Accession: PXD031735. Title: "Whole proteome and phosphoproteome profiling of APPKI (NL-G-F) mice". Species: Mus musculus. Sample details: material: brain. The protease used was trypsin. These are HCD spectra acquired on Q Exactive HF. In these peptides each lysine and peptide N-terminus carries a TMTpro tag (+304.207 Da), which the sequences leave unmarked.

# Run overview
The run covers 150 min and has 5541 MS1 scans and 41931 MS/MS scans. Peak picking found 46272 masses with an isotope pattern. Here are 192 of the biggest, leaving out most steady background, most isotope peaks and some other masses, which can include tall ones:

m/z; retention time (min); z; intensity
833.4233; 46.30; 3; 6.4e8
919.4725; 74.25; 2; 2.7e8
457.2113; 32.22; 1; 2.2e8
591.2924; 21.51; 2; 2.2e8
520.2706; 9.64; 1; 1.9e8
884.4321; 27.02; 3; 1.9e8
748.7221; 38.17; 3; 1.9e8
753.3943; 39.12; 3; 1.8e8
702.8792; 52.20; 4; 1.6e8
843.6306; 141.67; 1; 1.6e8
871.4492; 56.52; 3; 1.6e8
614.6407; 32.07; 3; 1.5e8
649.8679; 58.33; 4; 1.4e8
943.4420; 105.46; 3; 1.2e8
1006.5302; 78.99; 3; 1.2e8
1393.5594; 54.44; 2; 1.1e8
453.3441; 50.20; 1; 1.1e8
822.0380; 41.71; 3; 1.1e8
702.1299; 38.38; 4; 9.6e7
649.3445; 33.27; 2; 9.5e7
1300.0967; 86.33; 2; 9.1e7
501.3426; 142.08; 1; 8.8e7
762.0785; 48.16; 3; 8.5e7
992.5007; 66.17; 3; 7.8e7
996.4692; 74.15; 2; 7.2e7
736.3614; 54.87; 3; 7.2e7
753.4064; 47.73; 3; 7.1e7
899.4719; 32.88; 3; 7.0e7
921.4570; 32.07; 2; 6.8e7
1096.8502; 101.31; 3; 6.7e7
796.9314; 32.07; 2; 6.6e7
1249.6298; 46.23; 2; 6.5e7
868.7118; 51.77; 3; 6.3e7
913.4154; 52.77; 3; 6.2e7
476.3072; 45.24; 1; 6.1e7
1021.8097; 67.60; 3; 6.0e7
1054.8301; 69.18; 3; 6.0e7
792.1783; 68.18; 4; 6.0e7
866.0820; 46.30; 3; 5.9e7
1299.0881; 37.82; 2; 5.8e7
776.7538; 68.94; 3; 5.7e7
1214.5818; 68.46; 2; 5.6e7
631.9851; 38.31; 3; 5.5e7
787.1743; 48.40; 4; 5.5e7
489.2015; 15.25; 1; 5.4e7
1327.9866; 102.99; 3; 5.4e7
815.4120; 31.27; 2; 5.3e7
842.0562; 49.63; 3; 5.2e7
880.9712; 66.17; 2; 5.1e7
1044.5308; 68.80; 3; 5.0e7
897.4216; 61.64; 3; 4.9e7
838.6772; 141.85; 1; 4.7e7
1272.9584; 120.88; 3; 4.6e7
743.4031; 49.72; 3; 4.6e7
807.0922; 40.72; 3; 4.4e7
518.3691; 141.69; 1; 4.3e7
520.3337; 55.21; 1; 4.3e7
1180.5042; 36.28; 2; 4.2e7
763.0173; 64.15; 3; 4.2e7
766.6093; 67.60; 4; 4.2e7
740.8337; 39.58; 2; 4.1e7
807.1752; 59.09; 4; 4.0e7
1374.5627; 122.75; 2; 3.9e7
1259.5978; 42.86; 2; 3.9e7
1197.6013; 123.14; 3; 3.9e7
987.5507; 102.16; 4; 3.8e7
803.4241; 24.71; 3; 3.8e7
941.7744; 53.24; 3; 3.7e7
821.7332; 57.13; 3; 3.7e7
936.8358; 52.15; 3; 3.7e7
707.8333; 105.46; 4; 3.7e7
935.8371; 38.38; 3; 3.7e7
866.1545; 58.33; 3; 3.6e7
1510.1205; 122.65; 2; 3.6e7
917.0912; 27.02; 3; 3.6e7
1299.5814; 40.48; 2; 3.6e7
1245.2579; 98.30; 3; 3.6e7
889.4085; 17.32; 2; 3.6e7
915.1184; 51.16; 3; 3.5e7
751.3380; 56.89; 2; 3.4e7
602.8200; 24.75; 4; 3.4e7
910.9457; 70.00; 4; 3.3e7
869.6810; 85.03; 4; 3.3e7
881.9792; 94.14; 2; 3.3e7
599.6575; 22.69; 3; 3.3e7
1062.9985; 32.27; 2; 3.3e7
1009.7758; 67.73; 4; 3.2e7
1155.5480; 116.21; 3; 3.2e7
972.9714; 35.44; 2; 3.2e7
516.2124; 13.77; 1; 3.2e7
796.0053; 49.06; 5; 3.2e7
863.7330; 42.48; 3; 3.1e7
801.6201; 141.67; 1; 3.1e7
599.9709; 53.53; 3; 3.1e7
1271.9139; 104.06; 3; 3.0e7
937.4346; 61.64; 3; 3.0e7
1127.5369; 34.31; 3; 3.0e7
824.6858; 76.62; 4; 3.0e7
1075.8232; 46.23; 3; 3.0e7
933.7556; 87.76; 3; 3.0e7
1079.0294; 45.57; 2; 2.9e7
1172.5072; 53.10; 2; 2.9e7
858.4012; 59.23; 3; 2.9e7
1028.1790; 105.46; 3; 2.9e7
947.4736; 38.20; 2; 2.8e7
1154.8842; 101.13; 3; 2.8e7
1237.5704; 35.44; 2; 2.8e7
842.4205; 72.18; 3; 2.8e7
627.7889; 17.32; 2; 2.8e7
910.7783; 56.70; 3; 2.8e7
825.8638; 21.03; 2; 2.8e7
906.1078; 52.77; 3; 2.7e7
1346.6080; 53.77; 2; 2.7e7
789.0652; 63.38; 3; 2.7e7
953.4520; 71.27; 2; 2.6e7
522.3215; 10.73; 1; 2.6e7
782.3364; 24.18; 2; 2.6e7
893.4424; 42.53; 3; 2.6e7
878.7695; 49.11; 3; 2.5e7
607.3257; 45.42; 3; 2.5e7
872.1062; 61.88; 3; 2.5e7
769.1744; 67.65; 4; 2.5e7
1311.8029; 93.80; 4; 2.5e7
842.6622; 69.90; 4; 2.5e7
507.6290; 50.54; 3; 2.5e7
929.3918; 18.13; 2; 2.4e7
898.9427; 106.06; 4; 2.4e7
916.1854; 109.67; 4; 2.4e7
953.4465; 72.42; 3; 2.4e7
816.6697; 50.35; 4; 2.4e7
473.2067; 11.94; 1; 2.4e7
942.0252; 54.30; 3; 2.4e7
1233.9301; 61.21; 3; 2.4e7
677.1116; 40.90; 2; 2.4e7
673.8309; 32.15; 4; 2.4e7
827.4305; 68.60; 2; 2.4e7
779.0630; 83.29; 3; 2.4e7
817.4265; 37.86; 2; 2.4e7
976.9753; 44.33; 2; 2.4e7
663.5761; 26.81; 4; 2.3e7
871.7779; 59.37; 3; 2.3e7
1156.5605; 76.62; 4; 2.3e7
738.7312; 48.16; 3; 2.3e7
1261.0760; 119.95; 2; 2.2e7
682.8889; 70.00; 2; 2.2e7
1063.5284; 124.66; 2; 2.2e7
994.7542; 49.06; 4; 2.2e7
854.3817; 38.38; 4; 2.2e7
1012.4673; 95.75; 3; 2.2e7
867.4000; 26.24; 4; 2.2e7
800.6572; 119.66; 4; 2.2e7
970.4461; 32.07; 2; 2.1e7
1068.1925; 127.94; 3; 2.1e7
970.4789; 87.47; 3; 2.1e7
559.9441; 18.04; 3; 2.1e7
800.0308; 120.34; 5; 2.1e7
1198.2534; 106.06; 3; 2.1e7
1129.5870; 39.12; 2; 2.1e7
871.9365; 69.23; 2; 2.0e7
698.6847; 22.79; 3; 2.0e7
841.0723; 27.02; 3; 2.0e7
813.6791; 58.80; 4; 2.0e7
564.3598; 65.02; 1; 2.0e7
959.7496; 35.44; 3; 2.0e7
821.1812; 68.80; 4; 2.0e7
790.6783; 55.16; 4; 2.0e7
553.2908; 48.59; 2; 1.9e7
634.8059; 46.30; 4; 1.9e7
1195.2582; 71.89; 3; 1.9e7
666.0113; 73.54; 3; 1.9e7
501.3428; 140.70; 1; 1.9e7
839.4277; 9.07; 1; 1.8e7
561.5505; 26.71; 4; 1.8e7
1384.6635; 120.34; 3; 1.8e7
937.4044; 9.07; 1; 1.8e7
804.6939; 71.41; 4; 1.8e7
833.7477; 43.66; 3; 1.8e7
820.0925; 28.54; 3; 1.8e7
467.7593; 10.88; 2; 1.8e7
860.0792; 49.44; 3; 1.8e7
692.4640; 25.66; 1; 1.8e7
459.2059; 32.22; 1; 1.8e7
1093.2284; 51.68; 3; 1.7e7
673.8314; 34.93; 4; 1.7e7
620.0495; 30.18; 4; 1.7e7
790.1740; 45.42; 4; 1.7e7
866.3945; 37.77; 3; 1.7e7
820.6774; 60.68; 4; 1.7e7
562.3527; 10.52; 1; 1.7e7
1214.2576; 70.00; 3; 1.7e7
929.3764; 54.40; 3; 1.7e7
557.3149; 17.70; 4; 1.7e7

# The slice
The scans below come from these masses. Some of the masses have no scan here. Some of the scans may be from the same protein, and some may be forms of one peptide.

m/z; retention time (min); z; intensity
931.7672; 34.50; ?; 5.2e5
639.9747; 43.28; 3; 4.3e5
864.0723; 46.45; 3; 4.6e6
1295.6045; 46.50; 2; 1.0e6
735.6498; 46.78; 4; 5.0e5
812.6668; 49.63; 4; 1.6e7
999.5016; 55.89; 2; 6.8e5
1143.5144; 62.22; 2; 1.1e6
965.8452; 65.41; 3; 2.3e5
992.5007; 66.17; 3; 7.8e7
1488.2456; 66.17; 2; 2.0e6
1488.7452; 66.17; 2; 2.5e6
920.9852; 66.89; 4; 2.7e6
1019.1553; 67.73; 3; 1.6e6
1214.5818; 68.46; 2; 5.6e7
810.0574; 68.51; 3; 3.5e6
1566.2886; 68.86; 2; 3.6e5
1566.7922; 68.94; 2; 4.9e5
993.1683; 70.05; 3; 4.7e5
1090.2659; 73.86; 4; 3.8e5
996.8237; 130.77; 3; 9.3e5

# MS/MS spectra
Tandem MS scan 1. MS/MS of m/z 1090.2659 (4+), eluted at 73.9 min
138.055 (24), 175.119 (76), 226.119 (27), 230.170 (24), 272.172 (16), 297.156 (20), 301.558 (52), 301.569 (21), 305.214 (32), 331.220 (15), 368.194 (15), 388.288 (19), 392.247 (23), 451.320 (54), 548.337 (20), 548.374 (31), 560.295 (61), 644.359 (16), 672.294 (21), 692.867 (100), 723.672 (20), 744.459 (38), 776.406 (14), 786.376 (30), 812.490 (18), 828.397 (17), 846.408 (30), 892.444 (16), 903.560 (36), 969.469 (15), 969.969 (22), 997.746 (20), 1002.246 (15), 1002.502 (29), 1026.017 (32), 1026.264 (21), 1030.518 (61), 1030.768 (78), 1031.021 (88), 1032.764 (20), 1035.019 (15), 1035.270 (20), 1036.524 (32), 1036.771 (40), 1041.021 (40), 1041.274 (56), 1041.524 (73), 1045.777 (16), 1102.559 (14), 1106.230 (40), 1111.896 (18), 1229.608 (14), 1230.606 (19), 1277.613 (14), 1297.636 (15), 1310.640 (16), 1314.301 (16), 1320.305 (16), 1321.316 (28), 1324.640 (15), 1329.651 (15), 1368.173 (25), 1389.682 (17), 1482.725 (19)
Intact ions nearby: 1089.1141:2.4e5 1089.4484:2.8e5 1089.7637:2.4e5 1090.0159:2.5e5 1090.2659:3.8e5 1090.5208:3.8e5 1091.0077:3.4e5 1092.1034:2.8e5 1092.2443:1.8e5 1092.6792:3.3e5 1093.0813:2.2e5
Leading candidate: SGGGSGGGAARPVS(ph)PS(ph)PSVLSEGRNEPELQLDEEQERR at M+2 30% or SGGGSGGGAARPVS(ph)PSPSVLS(ph)EGRNEPELQLDEEQERR at M+2 10% or SGGGSGGGAARPVS(ph)PSPS(ph)VLSEGRNEPELQLDEEQERR at M+2 10%
Assignments (top candidate):
138.055 24 none
175.119 76 y1
226.119 27 none
230.170 24 none
272.172 16 none
297.156 20 none
301.558 52 none
301.569 21 none
305.214 32 intact tag
331.220 15 y2
368.194 15 none
388.288 19 none
392.247 23 b1
451.320 54 none
548.337 20 none
548.374 31 none
560.295 61 b11^2+
644.359 16 none
672.294 21 none
692.867 100 b14-H3PO4^2+
723.672 20 none
744.459 38 none
776.406 14 none
786.376 30 none
812.490 18 none
828.397 17 y6-H2O
846.408 30 y6
892.444 16 b9
903.560 36 none
969.469 15 none
969.969 22 none
997.746 20 none
1002.246 15 none
1002.502 29 none
1026.017 32 none
1026.264 21 none
1030.518 61 none
1030.768 78 none
1031.021 88 none
1032.764 20 none
1035.019 15 none
1035.270 20 none
1036.524 32 none
1036.771 40 none
1041.021 40 none
1041.274 56 none
1041.524 73 none
1045.777 16 none
1102.559 14 b11-NH3
1106.230 40 none
1111.896 18 none
1229.608 14 none
1230.606 19 none
1277.613 14 none
1297.636 15 none
1310.640 16 none
1314.301 16 none
1320.305 16 none
1321.316 28 none
1324.640 15 none
1329.651 15 none
1368.173 25 none
1389.682 17 none
1482.725 19 none

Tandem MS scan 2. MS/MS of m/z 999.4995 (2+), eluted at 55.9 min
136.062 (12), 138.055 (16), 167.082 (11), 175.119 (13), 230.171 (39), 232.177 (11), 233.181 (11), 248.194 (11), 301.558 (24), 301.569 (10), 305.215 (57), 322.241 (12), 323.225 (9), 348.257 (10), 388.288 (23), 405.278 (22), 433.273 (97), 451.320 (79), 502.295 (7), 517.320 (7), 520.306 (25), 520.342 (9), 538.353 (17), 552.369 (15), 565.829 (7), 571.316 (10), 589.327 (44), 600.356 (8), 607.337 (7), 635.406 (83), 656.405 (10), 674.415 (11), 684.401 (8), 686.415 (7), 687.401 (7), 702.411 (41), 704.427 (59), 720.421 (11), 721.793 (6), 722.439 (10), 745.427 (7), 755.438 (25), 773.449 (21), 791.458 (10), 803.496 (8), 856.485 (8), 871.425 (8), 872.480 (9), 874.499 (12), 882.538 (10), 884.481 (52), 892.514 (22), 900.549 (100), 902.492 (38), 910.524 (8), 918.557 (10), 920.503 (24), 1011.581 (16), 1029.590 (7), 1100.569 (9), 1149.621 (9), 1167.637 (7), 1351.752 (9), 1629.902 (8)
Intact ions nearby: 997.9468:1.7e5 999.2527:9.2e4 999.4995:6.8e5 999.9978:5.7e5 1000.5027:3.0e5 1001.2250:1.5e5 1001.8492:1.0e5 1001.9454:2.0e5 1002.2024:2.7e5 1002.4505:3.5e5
Leading candidate: QSS(ph)LAEPVS(ph)PSK 98%
Assignments:
136.062 12 none
138.055 16 none
167.082 11 none
175.119 13 none
230.171 39 none
232.177 11 none
233.181 11 none
248.194 11 none
301.558 24 none
301.569 10 none
305.215 57 intact tag
322.241 12 none
323.225 9 none
348.257 10 none
388.288 23 none
405.278 22 a1
433.273 97 b1
451.320 79 y1
502.295 7 b2-H2O
517.320 7 none
520.306 25 b2
520.342 9 y2-H2O
538.353 17 y2
552.369 15 none
565.829 7 none
571.316 10 none
589.327 44 b3-H3PO4
600.356 8 none
607.337 7 none
635.406 83 y3
656.405 10 none
674.415 11 none
684.401 8 none
686.415 7 none
687.401 7 none
702.411 41 b4-H3PO4
704.427 59 y4-H3PO4
720.421 11 none
721.793 6 none
722.439 10 none
745.427 7 none
755.438 25 none
773.449 21 b5-H3PO4
791.458 10 none
803.496 8 y5-H3PO4
856.485 8 none
871.425 8 b5
872.480 9 none
874.499 12 none
882.538 10 none
884.481 52 none
892.514 22 none
900.549 100 y6-H3PO4
902.492 38 b6-H3PO4
910.524 8 none
918.557 10 none
920.503 24 none
1011.581 16 none
1029.590 7 y7-H3PO4
1100.569 9 none
1149.621 9 none
1167.637 7 none
1351.752 9 none
1629.902 8 none

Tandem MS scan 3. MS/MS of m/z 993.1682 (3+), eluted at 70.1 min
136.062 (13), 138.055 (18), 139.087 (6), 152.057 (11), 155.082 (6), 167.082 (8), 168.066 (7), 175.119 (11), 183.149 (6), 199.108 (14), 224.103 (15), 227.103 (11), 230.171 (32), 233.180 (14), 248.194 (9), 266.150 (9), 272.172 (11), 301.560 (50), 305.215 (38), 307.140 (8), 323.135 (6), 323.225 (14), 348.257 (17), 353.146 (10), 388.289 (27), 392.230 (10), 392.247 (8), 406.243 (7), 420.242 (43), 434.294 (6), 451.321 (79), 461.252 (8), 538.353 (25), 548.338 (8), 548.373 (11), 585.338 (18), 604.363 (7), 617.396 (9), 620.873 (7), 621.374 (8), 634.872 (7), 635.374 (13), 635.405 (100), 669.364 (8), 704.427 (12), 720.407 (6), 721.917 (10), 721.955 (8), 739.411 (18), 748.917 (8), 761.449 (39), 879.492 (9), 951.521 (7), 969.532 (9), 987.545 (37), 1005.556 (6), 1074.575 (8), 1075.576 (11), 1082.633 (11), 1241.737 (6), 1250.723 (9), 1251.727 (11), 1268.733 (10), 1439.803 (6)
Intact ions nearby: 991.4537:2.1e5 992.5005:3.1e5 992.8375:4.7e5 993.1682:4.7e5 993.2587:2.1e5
Leading candidate: DKTESVTS(ph)GPLSPEGS(ph)PSK at M+2 55% or DKTESVT(ph)SGPLSPEGS(ph)PSK at M+2 20% or DKTESVTSGPLS(ph)PEGS(ph)PSK at M+2 15%
Assignments (top candidate):
136.062 13 none
138.055 18 none
139.087 6 none
152.057 11 none
155.082 6 internal-GP
167.082 8 none
168.066 7 none
175.119 11 none
183.149 6 none
199.108 14 internal-PE-CO
224.103 15 none
227.103 11 internal-PE
230.171 32 none
233.180 14 none
248.194 9 none
266.150 9 none
272.172 11 none
301.560 50 none
305.215 38 intact tag
307.140 8 none
323.135 6 none
323.225 14 none
348.257 17 none
353.146 10 none
388.289 27 none
392.230 10 none
392.247 8 a1
406.243 7 none
420.242 43 b1
434.294 6 y1-NH3
451.321 79 y1
461.252 8 none
538.353 25 y2
548.338 8 none
548.373 11 none
585.338 18 b5^2+
604.363 7 none
617.396 9 y3-H2O
620.873 7 none
621.374 8 none
634.872 7 b6^2+
635.374 13 b6^2+ isotope
635.405 100 y3
669.364 8 none
704.427 12 y4-H3PO4
720.407 6 none
721.917 10 none
721.955 8 none
739.411 18 none
748.917 8 none
761.449 39 y5-H3PO4
879.492 9 none
951.521 7 none
969.532 9 none
987.545 37 y7-H3PO4
1005.556 6 none
1074.575 8 y8-H3PO4
1075.576 11 y8-H3PO4 isotope
1082.633 11 b4
1241.737 6 none
1250.723 9 b6-H2O
1251.727 11 b6-H2O isotope
1268.733 10 b6
1439.803 6 none

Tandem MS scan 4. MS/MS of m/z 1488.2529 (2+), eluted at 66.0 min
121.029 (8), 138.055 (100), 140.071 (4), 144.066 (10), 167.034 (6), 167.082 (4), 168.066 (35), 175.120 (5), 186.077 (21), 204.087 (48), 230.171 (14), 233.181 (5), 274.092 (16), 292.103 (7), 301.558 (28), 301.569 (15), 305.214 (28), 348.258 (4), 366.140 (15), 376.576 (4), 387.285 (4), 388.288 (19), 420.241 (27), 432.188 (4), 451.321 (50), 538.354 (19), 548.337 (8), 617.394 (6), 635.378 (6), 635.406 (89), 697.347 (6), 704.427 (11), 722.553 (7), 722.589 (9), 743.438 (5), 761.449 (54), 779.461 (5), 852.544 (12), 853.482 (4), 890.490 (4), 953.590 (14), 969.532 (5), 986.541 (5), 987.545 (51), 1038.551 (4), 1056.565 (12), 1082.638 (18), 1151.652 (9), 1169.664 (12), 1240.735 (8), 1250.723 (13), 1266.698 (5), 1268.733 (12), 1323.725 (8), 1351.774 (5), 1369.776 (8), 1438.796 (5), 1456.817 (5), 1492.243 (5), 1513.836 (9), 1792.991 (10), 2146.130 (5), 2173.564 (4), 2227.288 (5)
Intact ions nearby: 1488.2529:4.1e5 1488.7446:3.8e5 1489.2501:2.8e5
Leading candidate: DKTESVTSGPLS(ph)PEGS(ph)PSK 98%
Assignments:
121.029 8 none
138.055 100 none
140.071 4 none
144.066 10 none
167.034 6 none
167.082 4 none
168.066 35 none
175.120 5 none
186.077 21 none
204.087 48 none
230.171 14 none
233.181 5 none
274.092 16 none
292.103 7 none
301.558 28 none
301.569 15 none
305.214 28 intact tag
348.258 4 none
366.140 15 none
376.576 4 none
387.285 4 none
388.288 19 none
420.241 27 b1
432.188 4 none
451.321 50 y1
538.354 19 y2
548.337 8 none
617.394 6 y3-H2O
635.378 6 none
635.406 89 y3
697.347 6 none
704.427 11 y4-H3PO4
722.553 7 none
722.589 9 none
743.438 5 none
761.449 54 y5-H3PO4
779.461 5 none
852.544 12 b2
853.482 4 b11-H2O^2+
890.490 4 y6-H3PO4
953.590 14 b3
969.532 5 none
986.541 5 none
987.545 51 y7-H3PO4
1038.551 4 b15-H3PO4^2+
1056.565 12 none
1082.638 18 b4
1151.652 9 b5-H2O
1169.664 12 b5
1240.735 8 a6
1250.723 13 b6-H2O
1266.698 5 none
1268.733 12 b6
1323.725 8 none
1351.774 5 b7-H2O
1369.776 8 b7
1438.796 5 b8-H2O
1456.817 5 b8
1492.243 5 none
1513.836 9 b9
1792.991 10 b12-H3PO4
2146.130 5 none
2173.564 4 none
2227.288 5 none

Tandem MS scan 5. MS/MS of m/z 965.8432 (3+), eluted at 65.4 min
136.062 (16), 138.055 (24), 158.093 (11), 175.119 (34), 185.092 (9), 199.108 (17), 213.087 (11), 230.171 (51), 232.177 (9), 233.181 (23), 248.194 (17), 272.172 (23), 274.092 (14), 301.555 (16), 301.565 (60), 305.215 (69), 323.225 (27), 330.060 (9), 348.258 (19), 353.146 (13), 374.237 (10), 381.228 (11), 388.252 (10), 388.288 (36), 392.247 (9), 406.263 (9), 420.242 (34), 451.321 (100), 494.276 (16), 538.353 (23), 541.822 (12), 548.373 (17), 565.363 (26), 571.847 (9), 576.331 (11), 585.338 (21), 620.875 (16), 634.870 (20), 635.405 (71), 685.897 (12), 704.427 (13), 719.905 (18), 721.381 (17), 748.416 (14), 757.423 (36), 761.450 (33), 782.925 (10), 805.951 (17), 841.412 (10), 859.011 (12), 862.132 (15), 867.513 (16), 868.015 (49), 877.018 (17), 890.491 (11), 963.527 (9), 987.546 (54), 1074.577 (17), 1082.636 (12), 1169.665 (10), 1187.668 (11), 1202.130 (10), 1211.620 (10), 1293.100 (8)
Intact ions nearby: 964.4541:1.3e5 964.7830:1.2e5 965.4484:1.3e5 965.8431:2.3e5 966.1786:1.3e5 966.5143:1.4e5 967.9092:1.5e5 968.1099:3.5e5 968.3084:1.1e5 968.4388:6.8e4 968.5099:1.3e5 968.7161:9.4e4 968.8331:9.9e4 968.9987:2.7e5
Against scan 4, this peptide measures about 79.98 Da lighter. Shared peaks include that scan's b1, b4, b5, y1, y2 and y3.
Leading candidate: DKTESVTSGPLSPEGS(ph)PSK 99%
Assignments:
136.062 16 none
138.055 24 none
158.093 11 none
175.119 34 none
185.092 9 internal-SP
199.108 17 none
213.087 11 none
230.171 51 none
232.177 9 none
233.181 23 none
248.194 17 none
272.172 23 none
274.092 14 none
301.555 16 none
301.565 60 none
305.215 69 intact tag
323.225 27 none
330.060 9 none
348.258 19 none
353.146 13 none
374.237 10 none
381.228 11 y5-H3PO4^2+
388.252 10 none
388.288 36 none
392.247 9 a1
406.263 9 none
420.242 34 b1
451.321 100 y1
494.276 16 y7-H3PO4^2+
538.353 23 y2
541.822 12 b4^2+
548.373 17 none
565.363 26 none
571.847 9 none
576.331 11 b5-H2O^2+
585.338 21 b5^2+
620.875 16 none
634.870 20 b6^2+
635.405 71 y3
685.897 12 none
704.427 13 y4-H3PO4
719.905 18 b8-H2O^2+
721.381 17 none
748.416 14 b9-H2O^2+
757.423 36 b9^2+
761.450 33 y5-H3PO4
782.925 10 none
805.951 17 b10^2+
841.412 10 y5-H2O
859.011 12 none
862.132 15 none
867.513 16 none
868.015 49 none
877.018 17 none
890.491 11 y6-H3PO4
963.527 9 none
987.546 54 y7-H3PO4
1074.577 17 y8-H3PO4
1082.636 12 b4
1169.665 10 b5
1187.668 11 y9-H3PO4
1202.130 10 none
1211.620 10 none
1293.100 8 none

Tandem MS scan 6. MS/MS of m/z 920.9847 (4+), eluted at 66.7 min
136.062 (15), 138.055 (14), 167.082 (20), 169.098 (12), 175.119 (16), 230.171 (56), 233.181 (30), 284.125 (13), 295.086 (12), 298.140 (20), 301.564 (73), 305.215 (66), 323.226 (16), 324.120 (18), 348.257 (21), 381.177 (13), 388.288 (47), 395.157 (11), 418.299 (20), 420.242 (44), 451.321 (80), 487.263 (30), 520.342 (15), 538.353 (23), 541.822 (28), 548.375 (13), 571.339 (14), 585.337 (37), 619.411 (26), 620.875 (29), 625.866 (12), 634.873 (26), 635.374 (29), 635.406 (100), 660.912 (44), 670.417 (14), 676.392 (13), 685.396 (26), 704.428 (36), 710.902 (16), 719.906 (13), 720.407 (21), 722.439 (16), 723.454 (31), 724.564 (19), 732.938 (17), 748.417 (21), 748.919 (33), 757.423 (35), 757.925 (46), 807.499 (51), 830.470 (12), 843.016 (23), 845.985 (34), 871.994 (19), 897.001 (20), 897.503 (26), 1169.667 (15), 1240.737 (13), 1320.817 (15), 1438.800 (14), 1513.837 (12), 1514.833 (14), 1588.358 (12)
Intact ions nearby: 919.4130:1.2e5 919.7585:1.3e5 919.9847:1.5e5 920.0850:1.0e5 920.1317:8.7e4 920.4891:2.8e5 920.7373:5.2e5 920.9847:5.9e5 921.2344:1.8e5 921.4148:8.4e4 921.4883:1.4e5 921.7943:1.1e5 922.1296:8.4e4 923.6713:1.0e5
Leading candidate: DKTESVTSGPLS(ph)PEGSPS(ph)KSPSK at M+2 45% or DKTESVTSGPLS(ph)PEGSPSKS(ph)PSK at M+2 45%
Assignments (top candidate):
136.062 15 none
138.055 14 none
167.082 20 none
169.098 12 none
175.119 16 none
230.171 56 none
233.181 30 none
284.125 13 internal-PEG
295.086 12 none
298.140 20 none
301.564 73 none
305.215 66 intact tag
323.226 16 none
324.120 18 none
348.257 21 none
381.177 13 none
388.288 47 none
395.157 11 none
418.299 20 none
420.242 44 b1
451.321 80 y1
487.263 30 none
520.342 15 y2-H2O
538.353 23 y2
541.822 28 b4^2+
548.375 13 none
571.339 14 none
585.337 37 b5^2+
619.411 26 none
620.875 29 none
625.866 12 b6-H2O^2+
634.873 26 b6^2+
635.374 29 b6^2+ isotope
635.406 100 y3
660.912 44 y7-H3PO4^2+
670.417 14 none
676.392 13 b7-H2O^2+
685.396 26 b7^2+
704.428 36 y4-H2O
710.902 16 none
719.906 13 b8-H2O^2+
720.407 21 b8-H2O^2+ isotope
722.439 16 y4
723.454 31 none
724.564 19 none
732.938 17 y9-H3PO4^2+
748.417 21 b9-H2O^2+
748.919 33 b9-H2O^2+ isotope
757.423 35 b9^2+
757.925 46 b9^2+ isotope
807.499 51 none
830.470 12 none
843.016 23 none
845.985 34 y11-H3PO4^2+
871.994 19 none
897.001 20 b12-H3PO4^2+
897.503 26 b12-H3PO4^2+ isotope
1169.667 15 b5
1240.737 13 none
1320.817 15 y7-H3PO4
1438.800 14 b8-H2O
1513.837 12 b9
1514.833 14 b9 isotope
1588.358 12 none

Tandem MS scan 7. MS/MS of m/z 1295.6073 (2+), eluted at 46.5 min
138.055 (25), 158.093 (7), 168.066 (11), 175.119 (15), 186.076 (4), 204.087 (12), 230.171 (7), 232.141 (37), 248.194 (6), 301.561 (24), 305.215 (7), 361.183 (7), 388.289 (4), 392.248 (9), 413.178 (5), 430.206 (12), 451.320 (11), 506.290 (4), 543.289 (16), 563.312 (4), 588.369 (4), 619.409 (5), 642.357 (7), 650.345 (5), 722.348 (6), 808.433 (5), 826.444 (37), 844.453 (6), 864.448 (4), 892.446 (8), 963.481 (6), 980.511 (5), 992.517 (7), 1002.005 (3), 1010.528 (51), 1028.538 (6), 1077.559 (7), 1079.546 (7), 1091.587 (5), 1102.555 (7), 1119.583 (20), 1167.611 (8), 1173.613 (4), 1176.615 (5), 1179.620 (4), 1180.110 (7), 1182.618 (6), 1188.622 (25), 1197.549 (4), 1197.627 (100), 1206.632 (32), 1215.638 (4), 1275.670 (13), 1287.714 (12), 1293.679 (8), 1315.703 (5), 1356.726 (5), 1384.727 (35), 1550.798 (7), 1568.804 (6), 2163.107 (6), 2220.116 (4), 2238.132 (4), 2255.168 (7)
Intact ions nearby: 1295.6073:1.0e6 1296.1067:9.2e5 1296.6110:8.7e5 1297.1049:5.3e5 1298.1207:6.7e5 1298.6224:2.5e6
Leading candidate: SGGGSGGGAARPVS(ph)PSPSVLS(ph)EGR 95%
Assignments:
138.055 25 none
158.093 7 y1-NH3
168.066 11 none
175.119 15 y1
186.076 4 none
204.087 12 none
230.171 7 none
232.141 37 y2
248.194 6 none
301.561 24 none
305.215 7 intact tag
361.183 7 y3
388.289 4 none
392.248 9 b1
413.178 5 none
430.206 12 y4-H3PO4
451.320 11 none
506.290 4 b3
543.289 16 y5-H3PO4
563.312 4 b4
588.369 4 none
619.409 5 none
642.357 7 y6-H3PO4
650.345 5 b5
722.348 6 none
808.433 5 none
826.444 37 y8-H3PO4
844.453 6 none
864.448 4 a9
892.446 8 b9
963.481 6 b10
980.511 5 none
992.517 7 none
1002.005 3 none
1010.528 51 y10-H3PO4
1028.538 6 none
1077.559 7 none
1079.546 7 none
1091.587 5 a11
1102.555 7 b11-NH3
1119.583 20 b11
1167.611 8 none
1173.613 4 none
1176.615 5 none
1179.620 4 none
1180.110 7 none
1182.618 6 none
1188.622 25 none
1197.549 4 none
1197.627 100 none
1206.632 32 none
1215.638 4 none
1275.670 13 none
1287.714 12 a13
1293.679 8 none
1315.703 5 b13
1356.726 5 none
1384.727 35 b14-H3PO4
1550.798 7 none
1568.804 6 b16-H3PO4
2163.107 6 none
2220.116 4 none
2238.132 4 none
2255.168 7 none

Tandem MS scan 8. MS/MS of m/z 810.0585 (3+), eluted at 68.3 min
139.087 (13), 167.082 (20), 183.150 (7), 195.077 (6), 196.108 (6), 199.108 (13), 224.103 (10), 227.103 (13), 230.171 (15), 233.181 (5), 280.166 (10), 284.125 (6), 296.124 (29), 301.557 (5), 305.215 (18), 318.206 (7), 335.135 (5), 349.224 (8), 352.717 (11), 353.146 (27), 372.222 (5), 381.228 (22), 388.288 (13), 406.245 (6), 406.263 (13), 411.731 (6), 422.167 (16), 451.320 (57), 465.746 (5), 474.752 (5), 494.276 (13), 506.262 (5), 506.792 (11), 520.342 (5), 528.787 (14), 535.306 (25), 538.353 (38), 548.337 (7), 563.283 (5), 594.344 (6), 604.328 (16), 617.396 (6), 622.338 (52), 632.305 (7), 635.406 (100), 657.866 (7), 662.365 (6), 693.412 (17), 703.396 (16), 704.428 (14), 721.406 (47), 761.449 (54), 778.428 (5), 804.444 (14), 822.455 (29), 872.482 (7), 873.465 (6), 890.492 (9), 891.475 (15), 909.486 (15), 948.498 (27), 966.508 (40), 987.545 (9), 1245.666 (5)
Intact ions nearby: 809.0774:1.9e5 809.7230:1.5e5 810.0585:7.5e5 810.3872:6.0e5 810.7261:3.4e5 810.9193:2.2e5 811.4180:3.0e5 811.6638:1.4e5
Compared with scan 5, this peptide measures about 467.35 Da lighter. Shared peaks include scan 5's y1, y2 and y3.
Leading candidate: TESVTSGPLS(ph)PEGS(ph)PSK 99%
Assignments:
139.087 13 none
167.082 20 none
183.150 7 none
195.077 6 none
196.108 6 none
199.108 13 internal-PE-CO
224.103 10 none
227.103 13 internal-PE
230.171 15 none
233.181 5 none
280.166 10 none
284.125 6 internal-PEG
296.124 29 none
301.557 5 none
305.215 18 intact tag
318.206 7 y3^2+
335.135 5 none
349.224 8 none
352.717 11 y4-H3PO4^2+
353.146 27 none
372.222 5 none
381.228 22 y5-H3PO4^2+
388.288 13 none
406.245 6 none
406.263 13 b1
411.731 6 none
422.167 16 none
451.320 57 y1
465.746 5 none
474.752 5 none
494.276 13 y7-H3PO4^2+
506.262 5 none
506.792 11 none
520.342 5 y2-H2O
528.787 14 none
535.306 25 b2
538.353 38 y2
548.337 7 none
563.283 5 none
594.344 6 a3
604.328 16 b3-H2O
617.396 6 y3-H2O
622.338 52 b3
632.305 7 none
635.406 100 y3
657.866 7 none
662.365 6 none
693.412 17 a4
703.396 16 b4-H2O
704.428 14 y4-H3PO4
721.406 47 b4
761.449 54 y5-H3PO4
778.428 5 none
804.444 14 b5-H2O
822.455 29 b5
872.482 7 none
873.465 6 none
890.492 9 y6-H3PO4
891.475 15 b6-H2O
909.486 15 b6
948.498 27 b7-H2O
966.508 40 b7
987.545 9 y7-H3PO4
1245.666 5 b10-H3PO4

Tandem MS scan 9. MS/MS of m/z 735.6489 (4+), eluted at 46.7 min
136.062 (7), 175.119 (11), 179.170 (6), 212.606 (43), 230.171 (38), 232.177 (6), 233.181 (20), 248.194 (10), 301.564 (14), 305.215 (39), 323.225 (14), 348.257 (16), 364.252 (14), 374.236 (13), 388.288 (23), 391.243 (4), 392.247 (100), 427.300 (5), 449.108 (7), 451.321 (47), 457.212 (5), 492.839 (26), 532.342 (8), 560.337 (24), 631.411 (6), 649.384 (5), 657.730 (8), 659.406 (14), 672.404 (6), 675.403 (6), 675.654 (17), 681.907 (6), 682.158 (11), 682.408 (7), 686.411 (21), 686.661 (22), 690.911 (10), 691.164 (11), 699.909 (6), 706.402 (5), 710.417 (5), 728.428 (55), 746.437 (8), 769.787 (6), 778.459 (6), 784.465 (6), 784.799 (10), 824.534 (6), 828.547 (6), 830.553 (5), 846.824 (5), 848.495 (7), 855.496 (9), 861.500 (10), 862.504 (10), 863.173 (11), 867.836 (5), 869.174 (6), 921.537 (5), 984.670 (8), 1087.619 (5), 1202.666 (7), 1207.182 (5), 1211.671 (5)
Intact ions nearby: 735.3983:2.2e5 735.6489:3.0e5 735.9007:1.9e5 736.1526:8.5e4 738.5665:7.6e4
Leading candidate: SPAVS(ph)PSKTS(ph)EDTKK at M+1 45% or SPAVSPS(ph)KTS(ph)EDTKK at M+1 35% or SPAVSPSKT(ph)S(ph)EDTKK at M+1 5%
Assignments (top candidate):
136.062 7 none
175.119 11 none
179.170 6 none
212.606 43 none
230.171 38 none
232.177 6 none
233.181 20 none
248.194 10 none
301.564 14 none
305.215 39 intact tag
323.225 14 none
348.257 16 none
364.252 14 a1
374.236 13 none
388.288 23 none
391.243 4 none
392.247 100 b1
427.300 5 none
449.108 7 none
451.321 47 y1
457.212 5 none
492.839 26 y3^2+
532.342 8 a3
560.337 24 b3
631.411 6 a4
649.384 5 y6-H3PO4^2+
657.730 8 none
659.406 14 b4
672.404 6 none
675.403 6 none
675.654 17 none
681.907 6 none
682.158 11 none
682.408 7 none
686.411 21 none
686.661 22 none
690.911 10 none
691.164 11 none
699.909 6 y7-H3PO4^2+
706.402 5 none
710.417 5 none
728.428 55 b5-H3PO4
746.437 8 none
769.787 6 none
778.459 6 none
784.465 6 none
784.799 10 none
824.534 6 none
828.547 6 none
830.553 5 none
846.824 5 none
848.495 7 none
855.496 9 none
861.500 10 none
862.504 10 none
863.173 11 none
867.836 5 none
869.174 6 none
921.537 5 none
984.670 8 y3
1087.619 5 none
1202.666 7 none
1207.182 5 none
1211.671 5 none

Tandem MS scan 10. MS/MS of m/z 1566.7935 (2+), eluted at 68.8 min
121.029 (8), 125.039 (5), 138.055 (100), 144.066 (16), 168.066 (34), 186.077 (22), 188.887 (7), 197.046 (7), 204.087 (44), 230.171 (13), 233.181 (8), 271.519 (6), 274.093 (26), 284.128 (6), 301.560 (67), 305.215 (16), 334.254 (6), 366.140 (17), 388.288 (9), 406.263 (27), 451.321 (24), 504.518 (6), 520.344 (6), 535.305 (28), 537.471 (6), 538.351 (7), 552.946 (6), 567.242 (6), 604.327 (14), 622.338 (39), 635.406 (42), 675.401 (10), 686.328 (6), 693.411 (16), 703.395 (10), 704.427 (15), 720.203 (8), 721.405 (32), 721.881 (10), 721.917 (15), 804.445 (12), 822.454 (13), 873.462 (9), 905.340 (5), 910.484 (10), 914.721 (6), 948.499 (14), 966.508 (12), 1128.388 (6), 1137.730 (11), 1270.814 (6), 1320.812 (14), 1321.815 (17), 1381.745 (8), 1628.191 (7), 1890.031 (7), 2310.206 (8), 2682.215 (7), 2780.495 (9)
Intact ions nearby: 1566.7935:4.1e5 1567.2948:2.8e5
Leading candidate: TESVTSGPLSPEGS(ph)PSKS(ph)PSK at M+1 60% or TESVTSGPLS(ph)PEGSPSKS(ph)PSK at M+1 30%
Assignments (top candidate):
121.029 8 none
125.039 5 none
138.055 100 none
144.066 16 none
168.066 34 none
186.077 22 none
188.887 7 none
197.046 7 none
204.087 44 none
230.171 13 none
233.181 8 none
271.519 6 none
274.093 26 none
284.128 6 none
301.560 67 none
305.215 16 intact tag
334.254 6 none
366.140 17 none
388.288 9 none
406.263 27 b1
451.321 24 y1
504.518 6 none
520.344 6 y2-H2O
535.305 28 b2
537.471 6 none
538.351 7 y2
552.946 6 none
567.242 6 none
604.327 14 b3-H2O
622.338 39 b3
635.406 42 y3
675.401 10 none
686.328 6 none
693.411 16 a4
703.395 10 b4-H2O
704.427 15 y4-H3PO4
720.203 8 none
721.405 32 b4
721.881 10 none
721.917 15 none
804.445 12 b5-H2O
822.454 13 b5
873.462 9 none
905.340 5 none
910.484 10 none
914.721 6 none
948.499 14 b7-H2O
966.508 12 b7
1128.388 6 none
1137.730 11 none
1270.814 6 none
1320.812 14 y7-H3PO4
1321.815 17 y7-H3PO4 isotope
1381.745 8 none
1628.191 7 none
1890.031 7 none
2310.206 8 none
2682.215 7 none
2780.495 9 none

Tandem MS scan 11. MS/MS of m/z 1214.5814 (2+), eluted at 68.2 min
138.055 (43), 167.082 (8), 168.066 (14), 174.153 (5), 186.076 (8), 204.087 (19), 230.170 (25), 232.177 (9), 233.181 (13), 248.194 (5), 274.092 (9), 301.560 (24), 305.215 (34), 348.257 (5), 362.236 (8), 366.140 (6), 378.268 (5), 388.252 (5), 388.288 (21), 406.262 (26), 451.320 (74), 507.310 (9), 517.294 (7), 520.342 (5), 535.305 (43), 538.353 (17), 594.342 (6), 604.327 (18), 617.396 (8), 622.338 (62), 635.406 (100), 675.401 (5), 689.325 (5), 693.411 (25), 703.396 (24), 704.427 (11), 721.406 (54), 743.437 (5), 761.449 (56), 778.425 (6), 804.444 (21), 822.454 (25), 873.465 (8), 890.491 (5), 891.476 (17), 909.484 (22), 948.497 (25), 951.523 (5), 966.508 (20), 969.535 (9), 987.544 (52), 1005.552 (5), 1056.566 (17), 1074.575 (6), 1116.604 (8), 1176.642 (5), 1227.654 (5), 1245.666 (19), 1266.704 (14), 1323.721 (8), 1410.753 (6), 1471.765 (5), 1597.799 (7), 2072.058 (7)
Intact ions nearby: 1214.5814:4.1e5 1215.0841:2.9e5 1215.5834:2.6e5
The same neutral mass as scan 8, in a different charge state and at about the same time. The peaks in common include scan 8's b3, b4, b5, b6, b7, y1, y2 and y3.
Leading candidate: TESVTSGPLS(ph)PEGS(ph)PSK 99%
Assignments:
138.055 43 none
167.082 8 none
168.066 14 none
174.153 5 none
186.076 8 none
204.087 19 none
230.170 25 none
232.177 9 none
233.181 13 none
248.194 5 none
274.092 9 none
301.560 24 none
305.215 34 intact tag
348.257 5 none
362.236 8 none
366.140 6 none
378.268 5 a1
388.252 5 none
388.288 21 none
406.262 26 b1
451.320 74 y1
507.310 9 a2
517.294 7 b2-H2O
520.342 5 y2-H2O
535.305 43 b2
538.353 17 y2
594.342 6 a3
604.327 18 b3-H2O
617.396 8 y3-H2O
622.338 62 b3
635.406 100 y3
675.401 5 none
689.325 5 none
693.411 25 a4
703.396 24 b4-H2O
704.427 11 y4-H3PO4
721.406 54 b4
743.437 5 none
761.449 56 y5-H3PO4
778.425 6 none
804.444 21 b5-H2O
822.454 25 b5
873.465 8 none
890.491 5 y6-H3PO4
891.476 17 b6-H2O
909.484 22 b6
948.497 25 b7-H2O
951.523 5 none
966.508 20 b7
969.535 9 none
987.544 52 y7-H3PO4
1005.552 5 none
1056.566 17 none
1074.575 6 none
1116.604 8 none
1176.642 5 b9
1227.654 5 none
1245.666 19 b10-H3PO4
1266.704 14 none
1323.721 8 none
1410.753 6 none
1471.765 5 b12-H3PO4
1597.799 7 none
2072.058 7 none

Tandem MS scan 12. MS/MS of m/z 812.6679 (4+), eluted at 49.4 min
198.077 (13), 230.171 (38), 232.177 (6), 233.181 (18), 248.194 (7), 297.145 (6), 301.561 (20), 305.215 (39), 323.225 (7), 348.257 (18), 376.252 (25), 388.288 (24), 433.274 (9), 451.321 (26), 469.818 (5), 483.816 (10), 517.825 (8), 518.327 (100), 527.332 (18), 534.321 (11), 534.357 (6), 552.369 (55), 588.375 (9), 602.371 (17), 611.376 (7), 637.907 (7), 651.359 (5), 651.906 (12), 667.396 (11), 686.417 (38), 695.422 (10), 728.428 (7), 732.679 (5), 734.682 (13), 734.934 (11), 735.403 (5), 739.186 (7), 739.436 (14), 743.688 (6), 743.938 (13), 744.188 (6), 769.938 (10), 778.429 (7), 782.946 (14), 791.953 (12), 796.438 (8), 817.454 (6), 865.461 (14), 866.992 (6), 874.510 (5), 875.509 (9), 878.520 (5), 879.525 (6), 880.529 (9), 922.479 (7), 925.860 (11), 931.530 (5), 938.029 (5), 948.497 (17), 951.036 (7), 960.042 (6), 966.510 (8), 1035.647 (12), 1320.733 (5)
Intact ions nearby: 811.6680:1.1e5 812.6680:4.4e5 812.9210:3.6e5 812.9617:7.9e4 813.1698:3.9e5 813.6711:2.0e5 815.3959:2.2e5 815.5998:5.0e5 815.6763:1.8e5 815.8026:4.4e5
Leading candidate: AGTKS(ph)PAVS(ph)PSKTS(ph)EDTK 85% or AGTKS(ph)PAVS(ph)PSKT(ph)SEDTK 5% or AGTKS(ph)PAVSPS(ph)KTS(ph)EDTK 5%
Assignments (top candidate):
198.077 13 none
230.171 38 none
232.177 6 none
233.181 18 none
248.194 7 none
297.145 6 none
301.561 20 none
305.215 39 intact tag
323.225 7 none
348.257 18 a1
376.252 25 b1
388.288 24 none
433.274 9 b2
451.321 26 y1
469.818 5 none
483.816 10 b4^2+
517.825 8 none
518.327 100 b5-H3PO4^2+
527.332 18 none
534.321 11 b3
534.357 6 y2-H2O
552.369 55 y2
588.375 9 none
602.371 17 b7-H3PO4^2+
611.376 7 none
637.907 7 none
651.359 5 b7^2+
651.906 12 b8-H3PO4^2+
667.396 11 y3
686.417 38 none
695.422 10 none
728.428 7 none
732.679 5 none
734.682 13 none
734.934 11 none
735.403 5 b9-H3PO4^2+
739.186 7 none
739.436 14 none
743.688 6 none
743.938 13 none
744.188 6 none
769.938 10 none
778.429 7 y4-H2O
782.946 14 none
791.953 12 y9-H3PO4^2+
796.438 8 y4
817.454 6 none
865.461 14 y5-H3PO4
866.992 6 none
874.510 5 none
875.509 9 none
878.520 5 none
879.525 6 none
880.529 9 none
922.479 7 none
925.860 11 none
931.530 5 none
938.029 5 none
948.497 17 none
951.036 7 none
960.042 6 none
966.510 8 y6-H3PO4
1035.647 12 b5-H3PO4
1320.733 5 none

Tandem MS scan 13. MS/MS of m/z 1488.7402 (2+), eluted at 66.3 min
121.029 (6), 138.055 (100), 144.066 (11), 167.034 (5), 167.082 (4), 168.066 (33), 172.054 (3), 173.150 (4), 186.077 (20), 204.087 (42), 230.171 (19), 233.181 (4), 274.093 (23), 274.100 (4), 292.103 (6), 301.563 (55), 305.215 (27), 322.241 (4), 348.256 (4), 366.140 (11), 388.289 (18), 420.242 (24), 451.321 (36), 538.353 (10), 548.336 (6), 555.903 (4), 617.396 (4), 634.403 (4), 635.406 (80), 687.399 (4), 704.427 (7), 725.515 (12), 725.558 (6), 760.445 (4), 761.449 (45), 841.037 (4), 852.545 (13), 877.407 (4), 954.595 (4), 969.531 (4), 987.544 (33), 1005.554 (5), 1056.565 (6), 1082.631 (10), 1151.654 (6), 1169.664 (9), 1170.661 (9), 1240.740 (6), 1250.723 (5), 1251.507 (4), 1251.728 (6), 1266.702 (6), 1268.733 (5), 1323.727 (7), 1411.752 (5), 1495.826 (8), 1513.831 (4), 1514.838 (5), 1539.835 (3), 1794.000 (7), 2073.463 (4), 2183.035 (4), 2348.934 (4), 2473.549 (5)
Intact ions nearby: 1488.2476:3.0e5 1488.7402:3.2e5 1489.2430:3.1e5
Leading candidate: DKTESVTSGPLS(ph)PEGS(ph)PSK at M+1 70% or DKTESVTS(ph)GPLSPEGS(ph)PSK at M+1 10% or DKTESVT(ph)SGPLSPEGS(ph)PSK at M+1 10%
Assignments (top candidate):
121.029 6 none
138.055 100 none
144.066 11 none
167.034 5 none
167.082 4 none
168.066 33 none
172.054 3 none
173.150 4 none
186.077 20 none
204.087 42 none
230.171 19 none
233.181 4 none
274.093 23 none
274.100 4 none
292.103 6 none
301.563 55 none
305.215 27 intact tag
322.241 4 none
348.256 4 none
366.140 11 none
388.289 18 none
420.242 24 b1
451.321 36 y1
538.353 10 y2
548.336 6 none
555.903 4 none
617.396 4 y3-H2O
634.403 4 none
635.406 80 y3
687.399 4 none
704.427 7 y4-H3PO4
725.515 12 none
725.558 6 none
760.445 4 none
761.449 45 y5-H3PO4
841.037 4 none
852.545 13 b2
877.407 4 none
954.595 4 none
969.531 4 none
987.544 33 y7-H3PO4
1005.554 5 none
1056.565 6 none
1082.631 10 b4
1151.654 6 b5-H2O
1169.664 9 b5
1170.661 9 b5 isotope
1240.740 6 a6
1250.723 5 b6-H2O
1251.507 4 none
1251.728 6 b6-H2O isotope
1266.702 6 none
1268.733 5 b6
1323.727 7 none
1411.752 5 none
1495.826 8 b9-H2O
1513.831 4 b9
1514.838 5 b9 isotope
1539.835 3 none
1794.000 7 none
2073.463 4 none
2183.035 4 none
2348.934 4 none
2473.549 5 none

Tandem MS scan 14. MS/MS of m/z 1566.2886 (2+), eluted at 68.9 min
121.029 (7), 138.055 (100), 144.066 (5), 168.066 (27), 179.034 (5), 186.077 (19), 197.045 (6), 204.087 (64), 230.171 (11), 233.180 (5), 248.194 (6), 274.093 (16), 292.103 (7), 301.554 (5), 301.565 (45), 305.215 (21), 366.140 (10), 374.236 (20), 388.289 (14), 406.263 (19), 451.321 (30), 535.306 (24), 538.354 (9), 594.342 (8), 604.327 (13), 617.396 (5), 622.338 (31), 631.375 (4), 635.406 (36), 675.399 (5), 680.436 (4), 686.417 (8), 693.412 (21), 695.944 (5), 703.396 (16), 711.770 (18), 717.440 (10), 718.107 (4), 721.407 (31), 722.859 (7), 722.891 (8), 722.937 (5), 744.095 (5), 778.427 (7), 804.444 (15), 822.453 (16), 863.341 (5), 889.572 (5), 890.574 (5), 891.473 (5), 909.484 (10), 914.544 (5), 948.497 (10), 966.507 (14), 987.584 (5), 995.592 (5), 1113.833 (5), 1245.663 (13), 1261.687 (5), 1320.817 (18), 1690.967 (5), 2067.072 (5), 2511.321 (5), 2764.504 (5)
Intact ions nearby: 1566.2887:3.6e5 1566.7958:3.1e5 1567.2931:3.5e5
Relative to scan 8, the neutral mass is about 703.41 Da heavier. Recurring here: that scan's b3, b4, b5, b6, b7, y1, y2 and y3.
Leading candidate: TESVTSGPLS(ph)PEGSPSKS(ph)PSK 90% or TESVTSGPLS(ph)PEGSPS(ph)KSPSK 5%
Assignments (top candidate):
121.029 7 none
138.055 100 none
144.066 5 none
168.066 27 none
179.034 5 none
186.077 19 none
197.045 6 none
204.087 64 none
230.171 11 none
233.180 5 none
248.194 6 none
274.093 16 none
292.103 7 none
301.554 5 none
301.565 45 none
305.215 21 intact tag
366.140 10 none
374.236 20 none
388.289 14 none
406.263 19 b1
451.321 30 y1
535.306 24 b2
538.354 9 y2
594.342 8 a3
604.327 13 b3-H2O
617.396 5 y3-H2O
622.338 31 b3
631.375 4 none
635.406 36 y3
675.399 5 none
680.436 4 none
686.417 8 none
693.412 21 a4
695.944 5 none
703.396 16 b4-H2O
711.770 18 none
717.440 10 none
718.107 4 none
721.407 31 b4
722.859 7 none
722.891 8 none
722.937 5 none
744.095 5 none
778.427 7 none
804.444 15 b5-H2O
822.453 16 b5
863.341 5 none
889.572 5 none
890.574 5 none
891.473 5 b6-H2O
909.484 10 b6
914.544 5 none
948.497 10 b7-H2O
966.507 14 b7
987.584 5 none
995.592 5 none
1113.833 5 none
1245.663 13 b10-H3PO4
1261.687 5 none
1320.817 18 y7-H3PO4
1690.967 5 y11-H3PO4
2067.072 5 none
2511.321 5 none
2764.504 5 none

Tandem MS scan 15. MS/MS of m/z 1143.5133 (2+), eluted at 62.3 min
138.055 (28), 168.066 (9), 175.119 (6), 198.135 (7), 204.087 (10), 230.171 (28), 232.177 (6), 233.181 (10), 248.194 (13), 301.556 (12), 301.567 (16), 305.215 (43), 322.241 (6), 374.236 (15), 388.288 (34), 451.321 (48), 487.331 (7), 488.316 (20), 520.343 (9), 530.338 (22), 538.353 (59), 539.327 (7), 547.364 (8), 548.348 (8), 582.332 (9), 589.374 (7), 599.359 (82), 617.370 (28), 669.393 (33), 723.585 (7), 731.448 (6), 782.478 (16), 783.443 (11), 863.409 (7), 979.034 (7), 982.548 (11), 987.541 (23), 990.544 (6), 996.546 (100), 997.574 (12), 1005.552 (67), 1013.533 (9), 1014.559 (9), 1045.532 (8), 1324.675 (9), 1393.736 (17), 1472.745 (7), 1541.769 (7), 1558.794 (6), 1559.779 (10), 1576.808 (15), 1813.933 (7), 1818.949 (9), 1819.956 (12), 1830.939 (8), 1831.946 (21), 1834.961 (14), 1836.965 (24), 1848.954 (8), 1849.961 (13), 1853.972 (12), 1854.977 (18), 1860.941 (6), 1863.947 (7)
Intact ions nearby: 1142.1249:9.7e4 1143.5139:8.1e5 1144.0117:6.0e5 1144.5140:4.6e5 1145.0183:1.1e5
Leading candidate: SRS(ph)PS(ph)T(ph)ESQLMSK 60% or S(ph)RS(ph)PS(ph)TESQLMSK 15% or S(ph)RS(ph)PST(ph)ESQLMSK 10% or S(ph)RSPS(ph)T(ph)ESQLMSK 5%
Assignments (top candidate):
138.055 28 none
168.066 9 none
175.119 6 none
198.135 7 none
204.087 10 none
230.171 28 none
232.177 6 none
233.181 10 none
248.194 13 none
301.556 12 none
301.567 16 none
305.215 43 intact tag
322.241 6 none
374.236 15 none
388.288 34 none
451.321 48 y1
487.331 7 none
488.316 20 none
520.343 9 y2-H2O
530.338 22 b2-H2O
538.353 59 y2
539.327 7 none
547.364 8 none
548.348 8 b2
582.332 9 none
589.374 7 none
599.359 82 none
617.370 28 b3-H3PO4
669.393 33 y3
723.585 7 none
731.448 6 none
782.478 16 y4
783.443 11 none
863.409 7 none
979.034 7 none
982.548 11 none
987.541 23 none
990.544 6 none
996.546 100 none
997.574 12 y6
1005.552 67 none
1013.533 9 none
1014.559 9 none
1045.532 8 none
1324.675 9 none
1393.736 17 none
1472.745 7 none
1541.769 7 none
1558.794 6 none
1559.779 10 none
1576.808 15 none
1813.933 7 none
1818.949 9 none
1819.956 12 none
1830.939 8 none
1831.946 21 none
1834.961 14 none
1836.965 24 none
1848.954 8 none
1849.961 13 none
1853.972 12 none
1854.977 18 none
1860.941 6 none
1863.947 7 none

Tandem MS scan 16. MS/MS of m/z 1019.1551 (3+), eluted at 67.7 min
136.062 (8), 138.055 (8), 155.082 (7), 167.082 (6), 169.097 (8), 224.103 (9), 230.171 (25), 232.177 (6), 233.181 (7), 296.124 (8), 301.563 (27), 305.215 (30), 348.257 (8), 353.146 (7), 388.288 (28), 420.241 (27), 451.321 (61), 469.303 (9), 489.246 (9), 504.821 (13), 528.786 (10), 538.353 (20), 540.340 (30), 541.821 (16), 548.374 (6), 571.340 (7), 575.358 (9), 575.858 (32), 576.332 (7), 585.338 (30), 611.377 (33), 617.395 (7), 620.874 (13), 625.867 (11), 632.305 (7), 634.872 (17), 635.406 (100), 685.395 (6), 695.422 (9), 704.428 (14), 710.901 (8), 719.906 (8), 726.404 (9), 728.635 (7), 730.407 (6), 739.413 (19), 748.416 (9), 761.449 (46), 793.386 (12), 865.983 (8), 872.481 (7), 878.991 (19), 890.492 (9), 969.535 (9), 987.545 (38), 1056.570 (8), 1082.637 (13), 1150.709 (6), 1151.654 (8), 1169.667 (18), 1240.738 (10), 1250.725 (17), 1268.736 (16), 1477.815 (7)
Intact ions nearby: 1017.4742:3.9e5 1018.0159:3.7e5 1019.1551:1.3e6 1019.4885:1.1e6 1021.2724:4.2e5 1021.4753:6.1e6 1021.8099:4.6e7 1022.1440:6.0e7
Against scan 4, the neutral mass is about 79.95 Da heavier. Shared peaks include that scan's b1, b4, b5, b6, y1, y2 and y3.
Leading candidate: DKTESVTS(ph)GPLS(ph)PEGS(ph)PSK 95%
Assignments:
136.062 8 none
138.055 8 none
155.082 7 internal-GP
167.082 6 none
169.097 8 none
224.103 9 none
230.171 25 none
232.177 6 none
233.181 7 none
296.124 8 none
301.563 27 none
305.215 30 intact tag
348.257 8 none
353.146 7 none
388.288 28 none
420.241 27 b1
451.321 61 y1
469.303 9 none
489.246 9 none
504.821 13 none
528.786 10 none
538.353 20 y2
540.340 30 none
541.821 16 b4^2+
548.374 6 none
571.340 7 none
575.358 9 none
575.858 32 none
576.332 7 b5-H2O^2+
585.338 30 b5^2+
611.377 33 none
617.395 7 y3-H2O
620.874 13 none
625.867 11 b6-H2O^2+
632.305 7 none
634.872 17 b6^2+
635.406 100 y3
685.395 6 b7^2+
695.422 9 none
704.428 14 y4-H3PO4
710.901 8 none
719.906 8 b8-H3PO4^2+
726.404 9 none
728.635 7 none
730.407 6 none
739.413 19 none
748.416 9 b9-H3PO4^2+
761.449 46 y5-H3PO4
793.386 12 none
865.983 8 none
872.481 7 none
878.991 19 none
890.492 9 y6-H3PO4
969.535 9 none
987.545 38 y7-H3PO4
1056.570 8 none
1082.637 13 b4
1150.709 6 none
1151.654 8 b5-H2O
1169.667 18 b5
1240.738 10 a6
1250.725 17 b6-H2O
1268.736 16 b6
1477.815 7 none

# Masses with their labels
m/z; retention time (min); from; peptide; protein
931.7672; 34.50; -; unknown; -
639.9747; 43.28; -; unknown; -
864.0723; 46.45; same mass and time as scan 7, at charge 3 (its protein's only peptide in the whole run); SGGGSGGGAARPVS(ph)PSPSVLS(ph)EGR; Cadps2 (rests on one peptide)
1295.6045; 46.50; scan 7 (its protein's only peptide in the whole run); SGGGSGGGAARPVS(ph)PSPSVLS(ph)EGR; Cadps2 (rests on one peptide)
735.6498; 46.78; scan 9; SPAVS(ph)PSKTS(ph)EDTKK at M+1 (site uncertain); Add2
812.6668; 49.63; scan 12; AGTKS(ph)PAVS(ph)PSKTS(ph)EDTK (site uncertain); Add2
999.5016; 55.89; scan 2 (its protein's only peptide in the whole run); QSS(ph)LAEPVS(ph)PSK; Akap10 (rests on one peptide)
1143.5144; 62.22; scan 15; SRS(ph)PS(ph)T(ph)ESQLMSK (site uncertain); Add2
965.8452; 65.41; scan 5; DKTESVTSGPLSPEGS(ph)PSK; Add2
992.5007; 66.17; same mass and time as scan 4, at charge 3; DKTESVTSGPLS(ph)PEGS(ph)PSK; Add2
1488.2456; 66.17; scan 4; DKTESVTSGPLS(ph)PEGS(ph)PSK; Add2
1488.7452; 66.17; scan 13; DKTESVTSGPLS(ph)PEGS(ph)PSK at M+1 (site uncertain); Add2
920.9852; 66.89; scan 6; DKTESVTSGPLS(ph)PEGSPS(ph)KSPSK at M+2 (site uncertain); Add2
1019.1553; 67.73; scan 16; DKTESVTS(ph)GPLS(ph)PEGS(ph)PSK; Add2
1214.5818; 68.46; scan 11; TESVTSGPLS(ph)PEGS(ph)PSK; Add2
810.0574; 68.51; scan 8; TESVTSGPLS(ph)PEGS(ph)PSK; Add2
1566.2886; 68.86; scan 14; TESVTSGPLS(ph)PEGSPSKS(ph)PSK (site uncertain); Add2
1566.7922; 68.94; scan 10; TESVTSGPLSPEGS(ph)PSKS(ph)PSK at M+1 (site uncertain); Add2
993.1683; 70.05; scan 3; DKTESVTS(ph)GPLSPEGS(ph)PSK at M+2 (site uncertain); Add2
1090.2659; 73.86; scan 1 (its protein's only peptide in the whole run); SGGGSGGGAARPVS(ph)PS(ph)PSVLSEGRNEPELQLDEEQERR at M+2 (only a guess); Cadps2, if the peptide is right (rests on one peptide)
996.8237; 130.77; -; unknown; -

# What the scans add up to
- Scans 3, 4, 5, 6, 8, 9, 10, 11, 12, 13, 14, 15 and 16: 7 peptides of Beta-adducin (Add2, Q9QYB8). These scans cover residues 528-540, 610-628 and 681-703 of its 725 residues.